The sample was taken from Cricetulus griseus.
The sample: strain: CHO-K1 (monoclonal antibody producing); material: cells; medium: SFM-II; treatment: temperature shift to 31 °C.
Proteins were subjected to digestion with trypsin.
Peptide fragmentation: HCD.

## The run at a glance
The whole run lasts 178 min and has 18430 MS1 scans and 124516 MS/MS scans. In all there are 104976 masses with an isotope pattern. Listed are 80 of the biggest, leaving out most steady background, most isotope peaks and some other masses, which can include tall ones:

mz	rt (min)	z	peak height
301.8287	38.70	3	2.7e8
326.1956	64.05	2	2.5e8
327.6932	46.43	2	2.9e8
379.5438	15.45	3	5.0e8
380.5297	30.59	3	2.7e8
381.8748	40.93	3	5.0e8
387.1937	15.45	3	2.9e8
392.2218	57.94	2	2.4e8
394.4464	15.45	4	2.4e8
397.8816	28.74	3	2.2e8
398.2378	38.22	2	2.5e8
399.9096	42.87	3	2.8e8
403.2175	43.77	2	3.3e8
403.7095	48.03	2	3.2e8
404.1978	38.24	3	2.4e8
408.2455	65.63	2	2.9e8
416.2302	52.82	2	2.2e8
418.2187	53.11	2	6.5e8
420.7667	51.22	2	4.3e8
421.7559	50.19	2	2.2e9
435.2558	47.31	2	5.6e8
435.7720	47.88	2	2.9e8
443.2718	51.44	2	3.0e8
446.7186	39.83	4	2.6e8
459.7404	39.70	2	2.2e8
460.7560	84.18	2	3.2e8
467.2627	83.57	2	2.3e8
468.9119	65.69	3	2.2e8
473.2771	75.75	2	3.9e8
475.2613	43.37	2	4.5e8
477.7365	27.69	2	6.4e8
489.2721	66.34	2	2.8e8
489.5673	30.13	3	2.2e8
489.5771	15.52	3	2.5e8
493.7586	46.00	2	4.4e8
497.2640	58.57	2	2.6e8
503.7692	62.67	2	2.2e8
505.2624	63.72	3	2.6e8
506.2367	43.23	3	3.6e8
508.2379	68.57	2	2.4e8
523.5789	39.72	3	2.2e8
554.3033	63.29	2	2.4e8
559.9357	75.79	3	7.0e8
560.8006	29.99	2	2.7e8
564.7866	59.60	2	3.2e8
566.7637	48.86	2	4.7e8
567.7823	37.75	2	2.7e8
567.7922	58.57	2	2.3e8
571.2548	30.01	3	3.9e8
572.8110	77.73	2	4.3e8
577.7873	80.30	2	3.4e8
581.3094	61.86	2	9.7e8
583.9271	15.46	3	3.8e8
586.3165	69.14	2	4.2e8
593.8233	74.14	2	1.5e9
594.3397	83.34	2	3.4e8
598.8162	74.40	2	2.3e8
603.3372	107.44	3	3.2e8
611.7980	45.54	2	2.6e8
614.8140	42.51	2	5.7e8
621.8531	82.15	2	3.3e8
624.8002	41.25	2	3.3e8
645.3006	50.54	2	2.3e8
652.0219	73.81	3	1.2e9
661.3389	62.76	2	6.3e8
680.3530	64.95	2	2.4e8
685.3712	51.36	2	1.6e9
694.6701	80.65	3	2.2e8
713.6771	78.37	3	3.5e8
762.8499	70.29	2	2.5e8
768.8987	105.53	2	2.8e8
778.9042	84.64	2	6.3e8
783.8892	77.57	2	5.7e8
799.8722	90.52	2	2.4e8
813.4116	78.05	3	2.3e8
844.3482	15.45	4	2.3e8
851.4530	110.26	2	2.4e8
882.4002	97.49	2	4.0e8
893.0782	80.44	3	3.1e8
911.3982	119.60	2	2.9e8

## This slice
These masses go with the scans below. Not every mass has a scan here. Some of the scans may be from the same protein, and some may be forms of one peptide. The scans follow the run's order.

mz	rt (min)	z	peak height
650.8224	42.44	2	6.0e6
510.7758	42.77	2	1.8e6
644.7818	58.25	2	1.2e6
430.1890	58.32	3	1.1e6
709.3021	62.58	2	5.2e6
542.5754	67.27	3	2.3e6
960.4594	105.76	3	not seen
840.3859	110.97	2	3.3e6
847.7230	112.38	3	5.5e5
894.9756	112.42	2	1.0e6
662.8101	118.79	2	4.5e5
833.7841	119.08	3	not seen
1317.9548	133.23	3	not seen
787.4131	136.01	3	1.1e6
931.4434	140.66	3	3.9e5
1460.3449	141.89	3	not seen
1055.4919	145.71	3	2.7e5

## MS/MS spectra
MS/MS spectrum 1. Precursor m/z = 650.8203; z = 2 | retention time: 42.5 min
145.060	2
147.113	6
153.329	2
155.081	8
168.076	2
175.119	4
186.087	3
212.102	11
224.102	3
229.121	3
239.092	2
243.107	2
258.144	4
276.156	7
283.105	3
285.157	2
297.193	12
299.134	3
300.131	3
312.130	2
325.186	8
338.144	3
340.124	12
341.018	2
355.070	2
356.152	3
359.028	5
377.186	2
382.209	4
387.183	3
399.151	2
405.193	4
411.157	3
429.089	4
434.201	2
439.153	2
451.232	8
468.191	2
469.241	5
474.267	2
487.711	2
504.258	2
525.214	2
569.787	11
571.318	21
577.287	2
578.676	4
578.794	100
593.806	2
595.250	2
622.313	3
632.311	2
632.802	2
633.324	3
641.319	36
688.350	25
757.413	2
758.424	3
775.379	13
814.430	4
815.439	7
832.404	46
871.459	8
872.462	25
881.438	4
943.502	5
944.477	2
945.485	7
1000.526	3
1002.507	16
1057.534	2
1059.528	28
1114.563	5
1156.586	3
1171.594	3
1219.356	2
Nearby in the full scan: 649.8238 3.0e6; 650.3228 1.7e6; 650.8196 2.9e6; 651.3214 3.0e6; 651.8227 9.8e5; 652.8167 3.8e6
Peptide matches:
1) GSPGGLGSPSVEEK (confidence 99%)
Fragment ions:
y1+: 147.11
y2+: 276.16
y3+: 405.19
y4+: 504.26
y6+: 688.35
y7+: 775.38
y8+: 832.40
y9+: 945.49
y10+: 1002.51
y11+: 1059.53
y12+: 1156.59
y12++: 578.79
y13++: 622.31
b2+: 145.06
b4+: 299.13
b5+: 356.15
b6+: 469.24
y2-H2O+: 258.14
y3-H2O+: 387.18
y12-H2O++: 569.79
b3-H2O+: 224.10
b5-H2O+: 338.14
b6-H2O+: 451.23
int PG: 155.08
int PGG: 212.10
int GGLG: 285.16
int PGGL: 325.19
int PGGLG: 382.21

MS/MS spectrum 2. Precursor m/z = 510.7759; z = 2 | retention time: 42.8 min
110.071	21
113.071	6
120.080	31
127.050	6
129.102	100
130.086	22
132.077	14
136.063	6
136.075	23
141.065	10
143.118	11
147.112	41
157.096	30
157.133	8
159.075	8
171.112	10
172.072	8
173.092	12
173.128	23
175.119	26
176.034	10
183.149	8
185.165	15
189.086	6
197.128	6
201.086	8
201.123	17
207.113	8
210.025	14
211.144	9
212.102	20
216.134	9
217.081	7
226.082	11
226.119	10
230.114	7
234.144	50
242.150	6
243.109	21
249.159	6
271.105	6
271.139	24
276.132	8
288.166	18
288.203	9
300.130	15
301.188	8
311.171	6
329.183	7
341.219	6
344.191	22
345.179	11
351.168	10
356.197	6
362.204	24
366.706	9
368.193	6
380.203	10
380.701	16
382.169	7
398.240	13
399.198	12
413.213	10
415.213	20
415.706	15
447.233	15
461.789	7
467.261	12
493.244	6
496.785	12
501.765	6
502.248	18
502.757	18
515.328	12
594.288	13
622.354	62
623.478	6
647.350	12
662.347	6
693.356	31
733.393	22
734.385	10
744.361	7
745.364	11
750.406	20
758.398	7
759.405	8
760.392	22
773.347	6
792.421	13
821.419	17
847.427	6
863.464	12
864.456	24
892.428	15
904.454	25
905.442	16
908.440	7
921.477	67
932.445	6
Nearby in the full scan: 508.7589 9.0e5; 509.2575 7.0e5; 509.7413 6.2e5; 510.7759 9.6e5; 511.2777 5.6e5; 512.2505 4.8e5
Peptide matches:
1) VGNQIFQSK (confidence 99%)
Fragment ions:
y1+: 147.11
y2+: 234.14
y3+: 362.20
y5+: 622.35
y6+: 750.41
y7+: 864.46
y8+: 921.48
b2+: 157.10
b3+: 271.14
b4+: 399.20
y1-NH3+: 130.09
y2-H2O+: 216.13
y3-H2O+: 344.19
y3-NH3+: 345.18
y6-H2O++: 366.71
y7-NH3+: 847.43
y8-NH3+: 904.45
b4-NH3+: 382.17
a2+: 129.10
int GN: 172.07
int QI: 242.15
int NQ: 243.11
int FQ: 276.13
int GNQ: 300.13
int GNQI: 413.21
imm. F: 120.08
Another precursor seems to contribute: GTAVVNGEFK (2+), giving b2+ 159.08, b3+ 230.11, b4+ 329.18, y5+ 594.29, y6+ 693.36, y7+ 792.42, y8+ 863.46

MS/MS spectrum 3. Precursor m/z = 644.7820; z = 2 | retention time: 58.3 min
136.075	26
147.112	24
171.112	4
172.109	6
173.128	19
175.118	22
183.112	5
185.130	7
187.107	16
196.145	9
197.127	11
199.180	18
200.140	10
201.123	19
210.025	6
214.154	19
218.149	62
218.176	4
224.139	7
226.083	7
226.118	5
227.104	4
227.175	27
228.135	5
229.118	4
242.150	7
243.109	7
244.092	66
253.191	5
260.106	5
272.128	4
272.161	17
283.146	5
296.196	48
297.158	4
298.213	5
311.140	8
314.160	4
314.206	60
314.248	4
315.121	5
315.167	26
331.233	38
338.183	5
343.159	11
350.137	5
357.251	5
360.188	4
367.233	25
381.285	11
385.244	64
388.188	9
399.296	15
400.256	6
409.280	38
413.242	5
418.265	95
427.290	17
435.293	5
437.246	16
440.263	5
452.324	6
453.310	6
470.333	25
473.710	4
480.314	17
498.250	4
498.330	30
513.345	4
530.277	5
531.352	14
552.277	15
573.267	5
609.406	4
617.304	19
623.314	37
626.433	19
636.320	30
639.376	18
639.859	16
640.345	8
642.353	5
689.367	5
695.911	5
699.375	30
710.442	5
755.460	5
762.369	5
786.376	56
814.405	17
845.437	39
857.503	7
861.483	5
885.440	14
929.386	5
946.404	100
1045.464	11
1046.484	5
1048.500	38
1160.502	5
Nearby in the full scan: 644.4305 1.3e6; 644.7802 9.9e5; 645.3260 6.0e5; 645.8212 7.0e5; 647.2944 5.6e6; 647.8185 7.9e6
Peptide matches:
1) AGDVC(+57.02)YADVYR (confidence 99%)
Fragment ions:
y1+: 175.12
y2+: 338.18
y3+: 437.25
y4+: 552.28
y5+: 623.31
y6+: 786.38
y7+: 946.40
y7++: 473.71
y8+: 1045.46
y9+: 1160.50
b3+: 244.09
b4+: 343.16
y7-NH3+: 929.39
b3-H2O+: 226.08
a4+: 315.17
imm. Y: 136.08

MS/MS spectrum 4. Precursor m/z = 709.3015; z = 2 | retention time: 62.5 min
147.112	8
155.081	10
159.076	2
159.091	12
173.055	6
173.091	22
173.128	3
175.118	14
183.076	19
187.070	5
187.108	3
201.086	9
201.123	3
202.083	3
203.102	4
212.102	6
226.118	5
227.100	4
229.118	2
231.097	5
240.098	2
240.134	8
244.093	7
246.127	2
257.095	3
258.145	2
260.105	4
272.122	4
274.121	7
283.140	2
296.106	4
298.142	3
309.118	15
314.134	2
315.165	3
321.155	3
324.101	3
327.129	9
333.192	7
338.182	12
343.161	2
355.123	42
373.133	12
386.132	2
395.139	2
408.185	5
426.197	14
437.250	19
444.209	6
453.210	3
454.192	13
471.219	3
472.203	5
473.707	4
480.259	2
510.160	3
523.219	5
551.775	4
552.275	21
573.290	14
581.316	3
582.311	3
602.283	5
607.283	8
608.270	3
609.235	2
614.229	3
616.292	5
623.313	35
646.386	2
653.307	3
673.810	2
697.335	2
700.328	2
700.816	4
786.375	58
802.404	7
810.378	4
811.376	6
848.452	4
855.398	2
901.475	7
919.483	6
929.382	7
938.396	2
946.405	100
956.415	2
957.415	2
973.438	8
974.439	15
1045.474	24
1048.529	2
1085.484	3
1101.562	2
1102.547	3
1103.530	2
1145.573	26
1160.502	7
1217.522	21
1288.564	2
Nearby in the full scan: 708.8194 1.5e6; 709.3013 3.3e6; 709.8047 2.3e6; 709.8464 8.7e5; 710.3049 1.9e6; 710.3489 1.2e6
Compared with scan 3, the neutral mass is about 129.04 Da heavier. Recurring here: scan 3's y3+, y4+, y5+, y6+, y7+, y7++, y8+ and y9+. Shifted by that mass: that scan's b3+ to 373.13 (b4+ here), b4+ to 472.20 (b5+ here).
Peptide matches:
1) EAGDVC(+57.02)YADVYR (confidence 99%)
Fragment ions:
y1+: 175.12
y2+: 338.18
y3+: 437.25
y4+: 552.28
y5+: 623.31
y6+: 786.38
y7+: 946.41
y7++: 473.71
y8+: 1045.47
y9+: 1160.50
y10+: 1217.52
y11+: 1288.56
b2+: 201.09
b4+: 373.13
b5+: 472.20
y2-NH3+: 321.16
y7-NH3+: 929.38
b2-H2O+: 183.08
b3-H2O+: 240.10
b4-H2O+: 355.12
b5-H2O+: 454.19
a2+: 173.09
a5+: 444.21
int AD-CO: 159.08
int GD: 173.06
int AD: 187.07
int AGD: 244.09
int VC(+57.02): 260.11
int GDV: 272.12
int C(+57.02)Y-CO: 296.11
int C(+57.02)Y: 324.10
int AGDV: 343.16
int C(+57.02)YA: 395.14
int C(+57.02)YAD: 510.16

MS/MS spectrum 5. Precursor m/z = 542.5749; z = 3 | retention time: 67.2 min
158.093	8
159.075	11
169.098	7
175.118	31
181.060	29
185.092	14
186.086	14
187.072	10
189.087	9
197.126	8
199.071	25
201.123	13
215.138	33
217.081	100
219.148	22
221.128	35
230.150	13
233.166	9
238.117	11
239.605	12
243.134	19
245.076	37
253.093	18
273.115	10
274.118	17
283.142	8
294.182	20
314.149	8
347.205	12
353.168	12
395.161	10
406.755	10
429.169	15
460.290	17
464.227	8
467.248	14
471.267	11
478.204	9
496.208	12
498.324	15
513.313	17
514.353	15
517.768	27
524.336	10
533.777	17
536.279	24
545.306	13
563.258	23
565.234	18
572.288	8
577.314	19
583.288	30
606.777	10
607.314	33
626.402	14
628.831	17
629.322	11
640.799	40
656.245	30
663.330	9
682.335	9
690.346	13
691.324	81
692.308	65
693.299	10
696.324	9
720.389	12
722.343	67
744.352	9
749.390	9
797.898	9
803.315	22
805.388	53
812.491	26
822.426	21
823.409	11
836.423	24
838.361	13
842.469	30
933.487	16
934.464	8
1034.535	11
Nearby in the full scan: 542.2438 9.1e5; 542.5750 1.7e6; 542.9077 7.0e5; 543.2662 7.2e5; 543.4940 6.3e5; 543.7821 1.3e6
Peptide matches:
1) DETDMTKLEEC(+57.02)VR (confidence 99%)
Fragment ions:
y1+: 175.12
y4+: 563.26
y5+: 692.31
y6+: 805.39
y7+: 933.49
y7++: 467.25
y8+: 1034.54
y8++: 517.77
y9++: 583.29
y10++: 640.80
y11++: 691.32
b2+: 245.08
y1-NH3+: 158.09
b7-H2O+: 803.32
a2+: 217.08

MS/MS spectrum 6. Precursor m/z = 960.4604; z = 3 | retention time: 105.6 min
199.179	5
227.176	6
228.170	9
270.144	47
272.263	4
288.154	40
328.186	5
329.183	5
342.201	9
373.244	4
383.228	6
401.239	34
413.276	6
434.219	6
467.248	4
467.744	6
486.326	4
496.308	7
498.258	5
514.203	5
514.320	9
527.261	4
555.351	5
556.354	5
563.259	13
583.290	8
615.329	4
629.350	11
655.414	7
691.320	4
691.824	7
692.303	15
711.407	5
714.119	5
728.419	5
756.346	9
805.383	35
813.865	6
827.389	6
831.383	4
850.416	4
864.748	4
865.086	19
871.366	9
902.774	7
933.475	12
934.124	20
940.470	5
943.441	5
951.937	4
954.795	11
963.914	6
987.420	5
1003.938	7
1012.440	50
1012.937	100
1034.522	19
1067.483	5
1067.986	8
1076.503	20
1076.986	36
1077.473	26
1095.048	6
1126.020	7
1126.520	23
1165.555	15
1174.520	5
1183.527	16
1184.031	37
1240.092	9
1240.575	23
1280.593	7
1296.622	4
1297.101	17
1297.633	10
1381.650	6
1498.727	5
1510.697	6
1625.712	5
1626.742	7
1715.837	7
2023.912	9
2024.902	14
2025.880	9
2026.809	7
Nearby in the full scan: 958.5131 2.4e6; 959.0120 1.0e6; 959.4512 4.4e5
Compared with scan 5, the neutral mass is about 1253.66 Da heavier. Shared peaks include scan 5's y4+, y5+, y6+, y7+, y7++, y8+, y9++ and y11++. Shifted by that mass: that scan's b2+ to 1498.73 (b13+ here).
Peptide matches:
1) SSILLDVKPWDDETDMTKLEEC(+57.02)VR (confidence 99%)
Fragment ions:
y3+: 434.22
y4+: 563.26
y5+: 692.30
y6+: 805.38
y7+: 933.48
y7++: 467.25
y8+: 1034.52
y9+: 1165.56
y9++: 583.29
y10+: 1280.59
y11+: 1381.65
y11++: 691.32
y12+: 1510.70
y13+: 1625.71
y15++: 963.91
y16+: 2023.91
y16++: 1012.44
y17++: 1076.50
y18++: 1126.02
y19++: 1183.53
y20++: 1240.09
y21++: 1296.62
y21+++: 864.75
b3+: 288.15
b4+: 401.24
b5+: 514.32
b6+: 629.35
b7+: 728.42
b13+: 1498.73
y16-NH3++: 1003.94
y17-H2O++: 1067.48
y17-NH3++: 1067.99
y19-H2O++: 1174.52
b3-H2O+: 270.14
b4-H2O+: 383.23
b5-H2O+: 496.31
a4+: 373.24
a5+: 486.33
precursor-NH3+++: 954.80
int IL-CO: 199.18
int IL: 227.18
int VK: 228.17
int LDV: 328.19
int LLD: 342.20
int KPWD: 527.26
y11++ iso1: 691.82
y16++ iso1: 1012.94
y19++ iso1: 1184.03
y16+ iso1: 2024.90

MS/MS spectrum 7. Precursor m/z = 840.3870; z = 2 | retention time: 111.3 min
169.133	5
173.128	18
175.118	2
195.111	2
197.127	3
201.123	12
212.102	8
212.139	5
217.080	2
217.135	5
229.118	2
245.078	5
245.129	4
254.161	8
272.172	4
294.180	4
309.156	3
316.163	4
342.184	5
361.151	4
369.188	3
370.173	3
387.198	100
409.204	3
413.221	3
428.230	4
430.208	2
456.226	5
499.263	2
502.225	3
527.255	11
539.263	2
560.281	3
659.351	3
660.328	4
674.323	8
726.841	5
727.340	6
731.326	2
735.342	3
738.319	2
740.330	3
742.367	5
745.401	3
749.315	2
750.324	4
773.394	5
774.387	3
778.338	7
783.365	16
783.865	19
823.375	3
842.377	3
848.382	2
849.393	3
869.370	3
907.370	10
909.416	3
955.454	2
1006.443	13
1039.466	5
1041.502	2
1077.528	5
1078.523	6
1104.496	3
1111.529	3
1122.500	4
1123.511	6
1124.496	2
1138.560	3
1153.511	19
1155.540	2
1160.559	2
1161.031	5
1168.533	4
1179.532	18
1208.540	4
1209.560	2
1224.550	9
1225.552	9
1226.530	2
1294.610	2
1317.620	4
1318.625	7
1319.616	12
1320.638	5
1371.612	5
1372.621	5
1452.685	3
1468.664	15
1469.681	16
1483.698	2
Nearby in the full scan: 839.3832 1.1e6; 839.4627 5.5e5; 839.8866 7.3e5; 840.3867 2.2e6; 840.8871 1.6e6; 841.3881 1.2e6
Peptide matches:
1) GGPPFAFVEFEDPRD (confidence 99%)
Fragment ions:
y3+: 387.20
y4+: 502.23
y6+: 778.34
y7+: 907.37
y8+: 1006.44
y9+: 1153.51
y10+: 1224.55
y11+: 1371.61
y12+: 1468.66
y13++: 783.37
b3+: 212.10
b4+: 309.16
b5+: 456.23
b6+: 527.26
b7+: 674.32
b8+: 773.39
y3-H2O+: 369.19
y3-NH3+: 370.17
b13-H2O+: 1372.62
a5+: 428.23
a6+: 499.26
a8+: 745.40
int PP: 195.11
int VE-CO: 201.12
int ED-CO: 217.08
int PF-CO: 217.14
int VE: 229.12
int ED: 245.08
int PF: 245.13
int PR: 254.16
int PFA: 316.16
int PPFAF: 560.28
int PPFAFV: 659.35
y13++ iso1: 783.87
y10+ iso1: 1225.55

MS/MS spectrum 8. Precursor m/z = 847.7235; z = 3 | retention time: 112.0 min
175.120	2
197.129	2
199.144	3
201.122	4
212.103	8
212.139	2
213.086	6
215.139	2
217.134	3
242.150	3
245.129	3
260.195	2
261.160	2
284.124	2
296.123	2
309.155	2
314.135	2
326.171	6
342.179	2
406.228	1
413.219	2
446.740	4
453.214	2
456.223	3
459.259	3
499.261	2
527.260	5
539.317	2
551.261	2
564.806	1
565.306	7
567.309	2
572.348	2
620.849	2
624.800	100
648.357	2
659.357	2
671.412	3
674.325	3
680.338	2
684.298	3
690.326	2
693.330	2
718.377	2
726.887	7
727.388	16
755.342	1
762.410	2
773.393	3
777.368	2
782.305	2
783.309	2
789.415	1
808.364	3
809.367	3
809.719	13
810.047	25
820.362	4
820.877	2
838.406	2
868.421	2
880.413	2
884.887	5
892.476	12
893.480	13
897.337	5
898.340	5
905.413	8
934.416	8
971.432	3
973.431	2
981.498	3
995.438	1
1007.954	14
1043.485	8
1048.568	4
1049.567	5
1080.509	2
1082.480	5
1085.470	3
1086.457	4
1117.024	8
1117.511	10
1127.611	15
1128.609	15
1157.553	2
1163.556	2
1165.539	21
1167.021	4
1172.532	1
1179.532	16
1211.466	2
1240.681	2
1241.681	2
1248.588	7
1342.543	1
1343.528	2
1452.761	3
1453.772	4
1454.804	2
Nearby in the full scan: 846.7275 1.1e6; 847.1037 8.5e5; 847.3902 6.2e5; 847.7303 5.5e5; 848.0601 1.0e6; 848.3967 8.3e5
Compared with scan 7, the neutral mass is about 861.39 Da heavier. The peaks in common include scan 7's b3+, b4+, b5+, b6+, b7+ and b8+. Shifted by that mass: scan 7's y3+ to 1248.59 (y11+ here).
Peptide matches:
1) GGPPFAFVEFEDPRDAEDAVYGR (confidence 99%)
Fragment ions:
y1+: 175.12
y5+: 565.31
y6+: 680.34
y7+: 809.37
y8+: 880.41
y9+: 995.44
y11+: 1248.59
y11++: 624.80
y14++: 820.36
y15++: 884.89
y16++: 934.42
y17++: 1007.95
y18++: 1043.49
y19++: 1117.02
y20++: 1165.54
b3+: 212.10
b4+: 309.16
b5+: 456.22
b6+: 527.26
b7+: 674.33
b8+: 773.39
int DP: 213.09
int PF-CO: 217.13
int PF: 245.13
int PPF: 342.18
int PPFA: 413.22
int PPFAFV: 659.36
Another precursor seems to contribute: GLAPDLPEDLYHLIK (2+), giving b3+ 242.15, y2+ 260.20, b6+ 567.31, y9+ 1127.61, y12+ 1452.76

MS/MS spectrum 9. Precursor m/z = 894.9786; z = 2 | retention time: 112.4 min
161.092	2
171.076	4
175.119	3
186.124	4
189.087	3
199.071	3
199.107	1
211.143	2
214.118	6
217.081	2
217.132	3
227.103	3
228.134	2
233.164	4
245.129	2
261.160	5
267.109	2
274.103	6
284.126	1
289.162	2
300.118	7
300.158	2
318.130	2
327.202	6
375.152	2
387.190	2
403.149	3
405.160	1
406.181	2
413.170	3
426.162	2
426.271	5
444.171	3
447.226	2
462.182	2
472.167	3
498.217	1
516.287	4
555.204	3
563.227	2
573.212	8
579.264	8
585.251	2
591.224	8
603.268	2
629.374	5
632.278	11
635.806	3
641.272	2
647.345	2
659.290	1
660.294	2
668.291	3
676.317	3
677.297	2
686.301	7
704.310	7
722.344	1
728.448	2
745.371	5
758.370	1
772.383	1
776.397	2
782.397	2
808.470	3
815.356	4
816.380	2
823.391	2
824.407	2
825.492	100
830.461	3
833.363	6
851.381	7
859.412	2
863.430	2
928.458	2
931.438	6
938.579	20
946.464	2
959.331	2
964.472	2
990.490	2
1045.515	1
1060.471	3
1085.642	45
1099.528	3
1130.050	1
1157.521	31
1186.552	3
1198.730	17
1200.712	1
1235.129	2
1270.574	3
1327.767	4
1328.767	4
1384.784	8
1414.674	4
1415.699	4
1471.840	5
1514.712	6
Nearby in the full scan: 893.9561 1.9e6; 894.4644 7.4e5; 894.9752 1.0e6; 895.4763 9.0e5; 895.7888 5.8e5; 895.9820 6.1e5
Peptide matches:
1) TSESGEIFIPVLNINR (confidence 99%)
Fragment ions:
y1+: 175.12
y2+: 289.16
y4+: 516.29
y5+: 629.37
y6+: 728.45
y7+: 825.49
y8+: 938.58
y9+: 1085.64
y10+: 1198.73
y11+: 1327.77
y12+: 1384.78
y13+: 1471.84
b2+: 189.09
b3+: 318.13
b4+: 405.16
b5+: 462.18
b6+: 591.22
b7+: 704.31
b8+: 851.38
b9+: 964.47
y7-NH3+: 808.47
b2-H2O+: 171.08
b3-H2O+: 300.12
b5-H2O+: 444.17
b6-H2O+: 573.21
b7-H2O+: 686.30
b8-H2O+: 833.36
b9-H2O+: 946.46
a2+: 161.09
a6+: 563.23
a7+: 676.32
int SE-H2O: 199.07
int IP: 211.14
int SE: 217.08
int LN: 228.13
int IF-CO: 233.16
int IF: 261.16
int ESG: 274.10
int GEI: 300.16
int VLN: 327.20
int SGEI: 387.19
int ESGE: 403.15
int GEIF: 447.23
y11+ iso1: 1328.77

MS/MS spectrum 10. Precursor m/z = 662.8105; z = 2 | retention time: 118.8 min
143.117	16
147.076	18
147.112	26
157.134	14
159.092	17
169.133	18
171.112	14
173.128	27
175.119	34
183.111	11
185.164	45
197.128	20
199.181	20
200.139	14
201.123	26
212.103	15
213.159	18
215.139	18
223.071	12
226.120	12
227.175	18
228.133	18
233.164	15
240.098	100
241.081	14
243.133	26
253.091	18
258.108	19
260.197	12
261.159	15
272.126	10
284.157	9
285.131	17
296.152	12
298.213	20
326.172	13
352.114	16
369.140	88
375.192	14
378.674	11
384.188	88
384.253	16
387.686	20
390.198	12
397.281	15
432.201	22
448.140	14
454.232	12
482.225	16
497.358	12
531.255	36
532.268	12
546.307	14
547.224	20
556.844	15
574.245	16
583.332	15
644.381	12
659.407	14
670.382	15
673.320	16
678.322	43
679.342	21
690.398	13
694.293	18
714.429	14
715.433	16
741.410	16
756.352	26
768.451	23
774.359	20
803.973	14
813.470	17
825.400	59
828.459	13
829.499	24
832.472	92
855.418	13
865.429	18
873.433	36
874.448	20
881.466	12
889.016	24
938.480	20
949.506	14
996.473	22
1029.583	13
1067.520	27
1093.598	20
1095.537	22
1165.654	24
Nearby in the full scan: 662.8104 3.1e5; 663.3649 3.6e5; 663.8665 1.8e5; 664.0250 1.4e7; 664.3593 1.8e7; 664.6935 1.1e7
Peptide matches:
1) EQELFFFHDL (confidence 99%)
Fragment ions:
y3+: 384.19
y4+: 531.26
y5+: 678.32
y6+: 825.40
y7+: 938.48
y8+: 1067.52
b2+: 258.11
b2-H2O+: 240.10
b2-NH3+: 241.08
b3-H2O+: 369.14
b4-H2O+: 482.23
int FFH: 432.20

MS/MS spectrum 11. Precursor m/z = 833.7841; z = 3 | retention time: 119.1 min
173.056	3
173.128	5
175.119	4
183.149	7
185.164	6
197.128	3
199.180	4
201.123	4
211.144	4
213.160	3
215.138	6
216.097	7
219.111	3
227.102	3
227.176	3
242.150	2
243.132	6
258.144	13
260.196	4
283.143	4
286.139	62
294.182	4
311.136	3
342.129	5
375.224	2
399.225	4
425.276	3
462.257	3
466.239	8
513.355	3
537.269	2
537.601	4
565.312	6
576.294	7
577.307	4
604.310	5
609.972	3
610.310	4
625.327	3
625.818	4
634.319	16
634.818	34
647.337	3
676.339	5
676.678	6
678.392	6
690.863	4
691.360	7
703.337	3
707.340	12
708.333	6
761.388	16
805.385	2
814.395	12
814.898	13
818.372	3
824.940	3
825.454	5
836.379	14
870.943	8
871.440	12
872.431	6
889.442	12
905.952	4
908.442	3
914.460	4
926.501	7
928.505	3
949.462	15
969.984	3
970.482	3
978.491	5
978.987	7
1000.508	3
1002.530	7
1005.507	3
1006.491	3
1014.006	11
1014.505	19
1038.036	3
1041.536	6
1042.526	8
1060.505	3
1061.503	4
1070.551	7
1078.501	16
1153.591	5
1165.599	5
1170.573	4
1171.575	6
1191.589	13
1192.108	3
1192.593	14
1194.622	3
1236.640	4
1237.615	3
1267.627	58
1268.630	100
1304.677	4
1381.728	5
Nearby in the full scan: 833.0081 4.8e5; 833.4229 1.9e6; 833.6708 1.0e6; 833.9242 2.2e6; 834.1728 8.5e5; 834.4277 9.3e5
Peptide matches:
1) LTPIPSISPDLQAYLQGNTQVSR as its M+1 isotope (confidence 85%)
Fragment ions:
y1+: 175.12
y7+: 761.39
y8+: 889.44
y9+: 1002.53
y10+: 1165.60
y11+: 1236.64
b2+: 215.14
b4+: 425.28
y8-H2O+: 871.44
y8-NH3+: 872.43
y11-NH3++: 610.31
b2-H2O+: 197.13
b3-H2O+: 294.18

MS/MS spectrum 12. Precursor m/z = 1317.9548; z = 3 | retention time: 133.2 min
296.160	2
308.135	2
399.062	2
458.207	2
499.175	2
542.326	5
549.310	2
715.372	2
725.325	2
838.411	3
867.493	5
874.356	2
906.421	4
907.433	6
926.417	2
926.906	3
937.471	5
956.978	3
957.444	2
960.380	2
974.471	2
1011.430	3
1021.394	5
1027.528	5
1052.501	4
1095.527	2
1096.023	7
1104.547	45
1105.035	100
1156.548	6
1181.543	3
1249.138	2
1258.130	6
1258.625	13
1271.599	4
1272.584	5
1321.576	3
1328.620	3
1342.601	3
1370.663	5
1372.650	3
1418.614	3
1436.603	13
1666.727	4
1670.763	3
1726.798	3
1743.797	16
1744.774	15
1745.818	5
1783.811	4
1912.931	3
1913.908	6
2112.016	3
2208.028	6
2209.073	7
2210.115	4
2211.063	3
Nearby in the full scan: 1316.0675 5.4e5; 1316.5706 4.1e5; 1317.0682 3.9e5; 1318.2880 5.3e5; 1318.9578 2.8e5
Peptide matches:
1) AGSSIFGLSQDEEDPPLPPTPMN(+0.98)SLVDEC(+57.02)PLDQGLPK (confidence 90%)
Fragment ions:
y5+: 542.33
y8+: 867.49
y9+: 1027.53
y10+: 1156.55
y11+: 1271.60
y12+: 1370.66
y17+: 1913.91
y17++: 957.44
y19+: 2112.02
y20+: 2209.07
y20++: 1105.04
y23++: 1258.63
b13+: 1321.58
b14+: 1436.60
b17+: 1743.80
y20-H2O++: 1096.02
b8-H2O+: 715.37
b14-H2O+: 1418.61
b17-NH3+: 1726.80
int PPT: 296.16

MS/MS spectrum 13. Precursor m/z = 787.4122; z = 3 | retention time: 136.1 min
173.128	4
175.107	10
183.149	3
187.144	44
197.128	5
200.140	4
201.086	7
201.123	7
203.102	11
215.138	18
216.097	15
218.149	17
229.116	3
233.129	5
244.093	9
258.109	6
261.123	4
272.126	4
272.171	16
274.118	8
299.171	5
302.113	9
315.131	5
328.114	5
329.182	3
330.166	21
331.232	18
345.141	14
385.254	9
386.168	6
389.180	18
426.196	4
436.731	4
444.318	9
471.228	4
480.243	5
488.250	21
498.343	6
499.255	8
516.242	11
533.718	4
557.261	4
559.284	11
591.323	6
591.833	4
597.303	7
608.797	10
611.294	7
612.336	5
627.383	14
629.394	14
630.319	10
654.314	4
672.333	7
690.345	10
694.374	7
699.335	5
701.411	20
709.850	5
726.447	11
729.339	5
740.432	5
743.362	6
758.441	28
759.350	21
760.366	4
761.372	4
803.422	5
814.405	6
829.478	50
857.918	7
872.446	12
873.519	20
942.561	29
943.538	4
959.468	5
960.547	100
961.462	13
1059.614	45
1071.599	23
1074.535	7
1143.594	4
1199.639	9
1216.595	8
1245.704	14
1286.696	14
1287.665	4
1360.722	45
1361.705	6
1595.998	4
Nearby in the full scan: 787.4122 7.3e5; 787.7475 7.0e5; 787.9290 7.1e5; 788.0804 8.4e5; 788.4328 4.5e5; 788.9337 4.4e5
Peptide matches:
1) TTPYQVAAEISQELAENAIIAK (confidence 99%)
Fragment ions:
y2+: 218.15
y3+: 331.23
y4+: 444.32
y6+: 629.39
y7+: 758.44
y8+: 829.48
y9+: 942.56
y10+: 1071.60
y12+: 1286.70
b2+: 203.10
b6+: 690.35
b7+: 761.37
b9+: 961.46
b10+: 1074.54
y2-H2O+: 200.14
y2-NH3+: 201.12
y7-H2O+: 740.43
y11-H2O++: 591.32
b6-H2O+: 672.33
b7-H2O+: 743.36
b8-H2O+: 814.41
a2+: 175.11
int AAE: 272.13
int QVA: 299.17
int AEN: 315.13
int ISQ: 329.18
int SQE: 345.14
int AENA: 386.17
int PYQ: 389.18
int PYQV: 488.25
int PYQVA: 559.28
int PYQVAA: 630.32
Another precursor seems to contribute: TIDWVSFVEIIPR (2+), giving b2+ 215.14, y2+ 272.17, b3+ 330.17, y3+ 385.25, b4+ 516.24, y5+ 627.38, y6+ 726.45, y7+ 873.52, y8+ 960.55, y9+ 1059.61, y10+ 1245.70, y11+ 1360.72

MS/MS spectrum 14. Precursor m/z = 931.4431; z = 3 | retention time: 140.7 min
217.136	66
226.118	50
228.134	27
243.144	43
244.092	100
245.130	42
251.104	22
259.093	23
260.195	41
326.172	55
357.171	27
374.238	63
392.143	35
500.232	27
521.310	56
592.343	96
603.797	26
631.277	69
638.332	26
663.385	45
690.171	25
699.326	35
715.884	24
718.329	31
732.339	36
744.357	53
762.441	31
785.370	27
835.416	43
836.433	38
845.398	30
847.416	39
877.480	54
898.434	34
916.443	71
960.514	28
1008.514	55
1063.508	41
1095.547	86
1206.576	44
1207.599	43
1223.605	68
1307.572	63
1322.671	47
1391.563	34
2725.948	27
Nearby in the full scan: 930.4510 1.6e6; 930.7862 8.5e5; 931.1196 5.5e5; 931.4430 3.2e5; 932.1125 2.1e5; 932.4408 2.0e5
Peptide matches:
1) MLEEQITAFEDYVQSMDVAAFNKI (confidence 99%)
Fragment ions:
y2+: 260.20
y3+: 374.24
y4+: 521.31
y5+: 592.34
y6+: 663.39
y7+: 762.44
y8+: 877.48
y9+: 1008.51
y10+: 1095.55
y11+: 1223.61
y12+: 1322.67
b2+: 245.13
b5+: 631.28
b6+: 744.36
b7+: 845.40
b8+: 916.44
b9+: 1063.51
b11+: 1307.57
y11-NH3+: 1206.58
y11-NH3++: 603.80
b8-H2O+: 898.43
a2+: 217.14
int VQ: 228.13
int NK: 243.14
int EE: 259.09
int FED: 392.14
int LEEQ: 500.23

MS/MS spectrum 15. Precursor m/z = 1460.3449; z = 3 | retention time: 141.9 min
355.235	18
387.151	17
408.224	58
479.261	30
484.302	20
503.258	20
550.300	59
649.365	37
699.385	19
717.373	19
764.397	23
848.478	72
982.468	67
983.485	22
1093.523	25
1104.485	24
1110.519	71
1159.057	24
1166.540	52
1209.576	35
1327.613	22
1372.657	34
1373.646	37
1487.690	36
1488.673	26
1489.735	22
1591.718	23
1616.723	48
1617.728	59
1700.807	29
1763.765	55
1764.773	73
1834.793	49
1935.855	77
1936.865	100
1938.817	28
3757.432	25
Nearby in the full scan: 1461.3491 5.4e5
Peptide matches:
1) LQIQC(+57.02)VVEDDKVGTDMLEEQITAFEDYVQSMDVAAFNK (confidence 90%)
Fragment ions:
y3+: 408.22
y4+: 479.26
y5+: 550.30
y6+: 649.37
y7+: 764.40
y9+: 982.47
y10+: 1110.52
y11+: 1209.58
y12+: 1372.66
y13+: 1487.69
y14+: 1616.72
y15+: 1763.77
y17+: 1935.86
b3+: 355.24
b15+: 1700.81
b24-NH3++: 1373.65
int EEQ: 387.15
y14+ iso1: 1617.73
y15+ iso1: 1764.77
y17+ iso1: 1936.87

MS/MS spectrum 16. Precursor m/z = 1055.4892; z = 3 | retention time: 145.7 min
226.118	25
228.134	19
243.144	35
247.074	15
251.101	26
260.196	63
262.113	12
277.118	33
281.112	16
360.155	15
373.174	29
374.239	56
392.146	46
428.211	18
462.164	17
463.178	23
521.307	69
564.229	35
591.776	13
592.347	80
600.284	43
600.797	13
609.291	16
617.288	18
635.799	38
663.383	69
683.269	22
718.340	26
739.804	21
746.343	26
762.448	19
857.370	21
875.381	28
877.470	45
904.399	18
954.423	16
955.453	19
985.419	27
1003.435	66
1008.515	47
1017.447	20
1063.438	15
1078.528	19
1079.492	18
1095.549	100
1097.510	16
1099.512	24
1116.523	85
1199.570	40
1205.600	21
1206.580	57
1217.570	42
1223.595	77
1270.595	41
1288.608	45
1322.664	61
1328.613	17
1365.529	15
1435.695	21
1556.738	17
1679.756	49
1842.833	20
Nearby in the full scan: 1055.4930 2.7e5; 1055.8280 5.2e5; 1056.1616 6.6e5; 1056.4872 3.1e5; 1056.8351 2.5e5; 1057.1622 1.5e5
Compared with scan 14, this peptide measures about 372.14 Da heavier. Shared peaks include that scan's y5+, y6+, y7+, y8+, y9+, y10+, y11+ and y12+. Shifted by that mass: scan 14's b5+ to 1003.44 (b9+ here), b8+ to 1288.61 (b12+ here).
Peptide matches:
1) VGTDMLEEQITAFEDYVQSMDVAAFNKI (confidence 99%)
Fragment ions:
y2+: 260.20
y3+: 374.24
y4+: 521.31
y5+: 592.35
y6+: 663.38
y7+: 762.45
y8+: 877.47
y9+: 1008.52
y10+: 1095.55
y11+: 1223.60
y12+: 1322.66
b4+: 373.17
b6+: 617.29
b7+: 746.34
b8+: 875.38
b9+: 1003.44
b10+: 1116.52
b11+: 1217.57
b12+: 1288.61
b13+: 1435.70
b15+: 1679.76
b16+: 1842.83
y10-NH3+: 1078.53
y11-H2O+: 1205.60
y11-NH3+: 1206.58
b8-H2O+: 857.37
b9-H2O+: 985.42
b10-NH3+: 1099.51
b11-H2O+: 1199.57
b12-H2O+: 1270.60
a7+: 718.34
int VQ: 228.13
int NK: 243.14
int DM: 247.07
int FE: 277.12
int FED: 392.15
int QSMD: 462.16
int AFED: 463.18

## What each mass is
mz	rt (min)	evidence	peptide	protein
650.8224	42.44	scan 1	GSPGGLGSPSVEEK	Bri3bp
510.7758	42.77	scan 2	VGNQIFQSK	Esyt2
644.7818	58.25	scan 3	AGDVC(+57.02)YADVYR	Serine/arginine-rich splicing factor 1 (A0A8C2L9D1)
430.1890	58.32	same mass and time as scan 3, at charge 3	AGDVC(+57.02)YADVYR	Serine/arginine-rich splicing factor 1 (A0A8C2L9D1)
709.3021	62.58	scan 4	EAGDVC(+57.02)YADVYR	Serine/arginine-rich splicing factor 1 (A0A8C2L9D1)
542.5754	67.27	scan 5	DETDMTKLEEC(+57.02)VR	Eef1b2
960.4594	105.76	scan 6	SSILLDVKPWDDETDMTKLEEC(+57.02)VR	Eef1b2
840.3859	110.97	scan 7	GGPPFAFVEFEDPRD	Serine/arginine-rich splicing factor 1 (A0A8C2L9D1)
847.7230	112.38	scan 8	GGPPFAFVEFEDPRDAEDAVYGR	Serine/arginine-rich splicing factor 1 (A0A8C2L9D1)
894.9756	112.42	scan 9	TSESGEIFIPVLNINR	Prune1
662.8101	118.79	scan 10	EQELFFFHDL	Tars3
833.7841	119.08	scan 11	LTPIPSISPDLQAYLQGNTQVSR as its M+1 isotope	Prune1
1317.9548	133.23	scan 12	AGSSIFGLSQDEEDPPLPPTPMN(+0.98)SLVDEC(+57.02)PLDQGLPK	Prune1
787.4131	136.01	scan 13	TTPYQVAAEISQELAENAIIAK	Tars3
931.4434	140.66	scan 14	MLEEQITAFEDYVQSMDVAAFNKI	Eef1b2
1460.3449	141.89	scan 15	LQIQC(+57.02)VVEDDKVGTDMLEEQITAFEDYVQSMDVAAFNK	Eef1b2
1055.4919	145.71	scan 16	VGTDMLEEQITAFEDYVQSMDVAAFNKI	Eef1b2

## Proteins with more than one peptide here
- Scans 3, 4, 7 and 8: 4 peptides of Serine/arginine-rich splicing factor 1 (A0A8C2L9D1). These scans cover residues 52-74 and 143-154 of its 253 residues.
- Scans 5, 6, 14, 15 and 16: 5 peptides of Elongation factor 1-beta (Eef1b2, A0A3L7IBK4). These scans cover residues 140-163 and 187-225 of its 225 residues.
- Scans 9, 11 and 12: 3 peptides of Exopolyphosphatase PRUNE1 (Prune1, G3H2Y2). These scans cover residues 45-60, 326-348 and 390-426 of its 452 residues.
- Scans 10 and 13: 2 peptides of threonine--tRNA ligase (Tars3, A0A8C2MPQ3). These scans cover residues 168-189 and 397-406 of its 791 residues.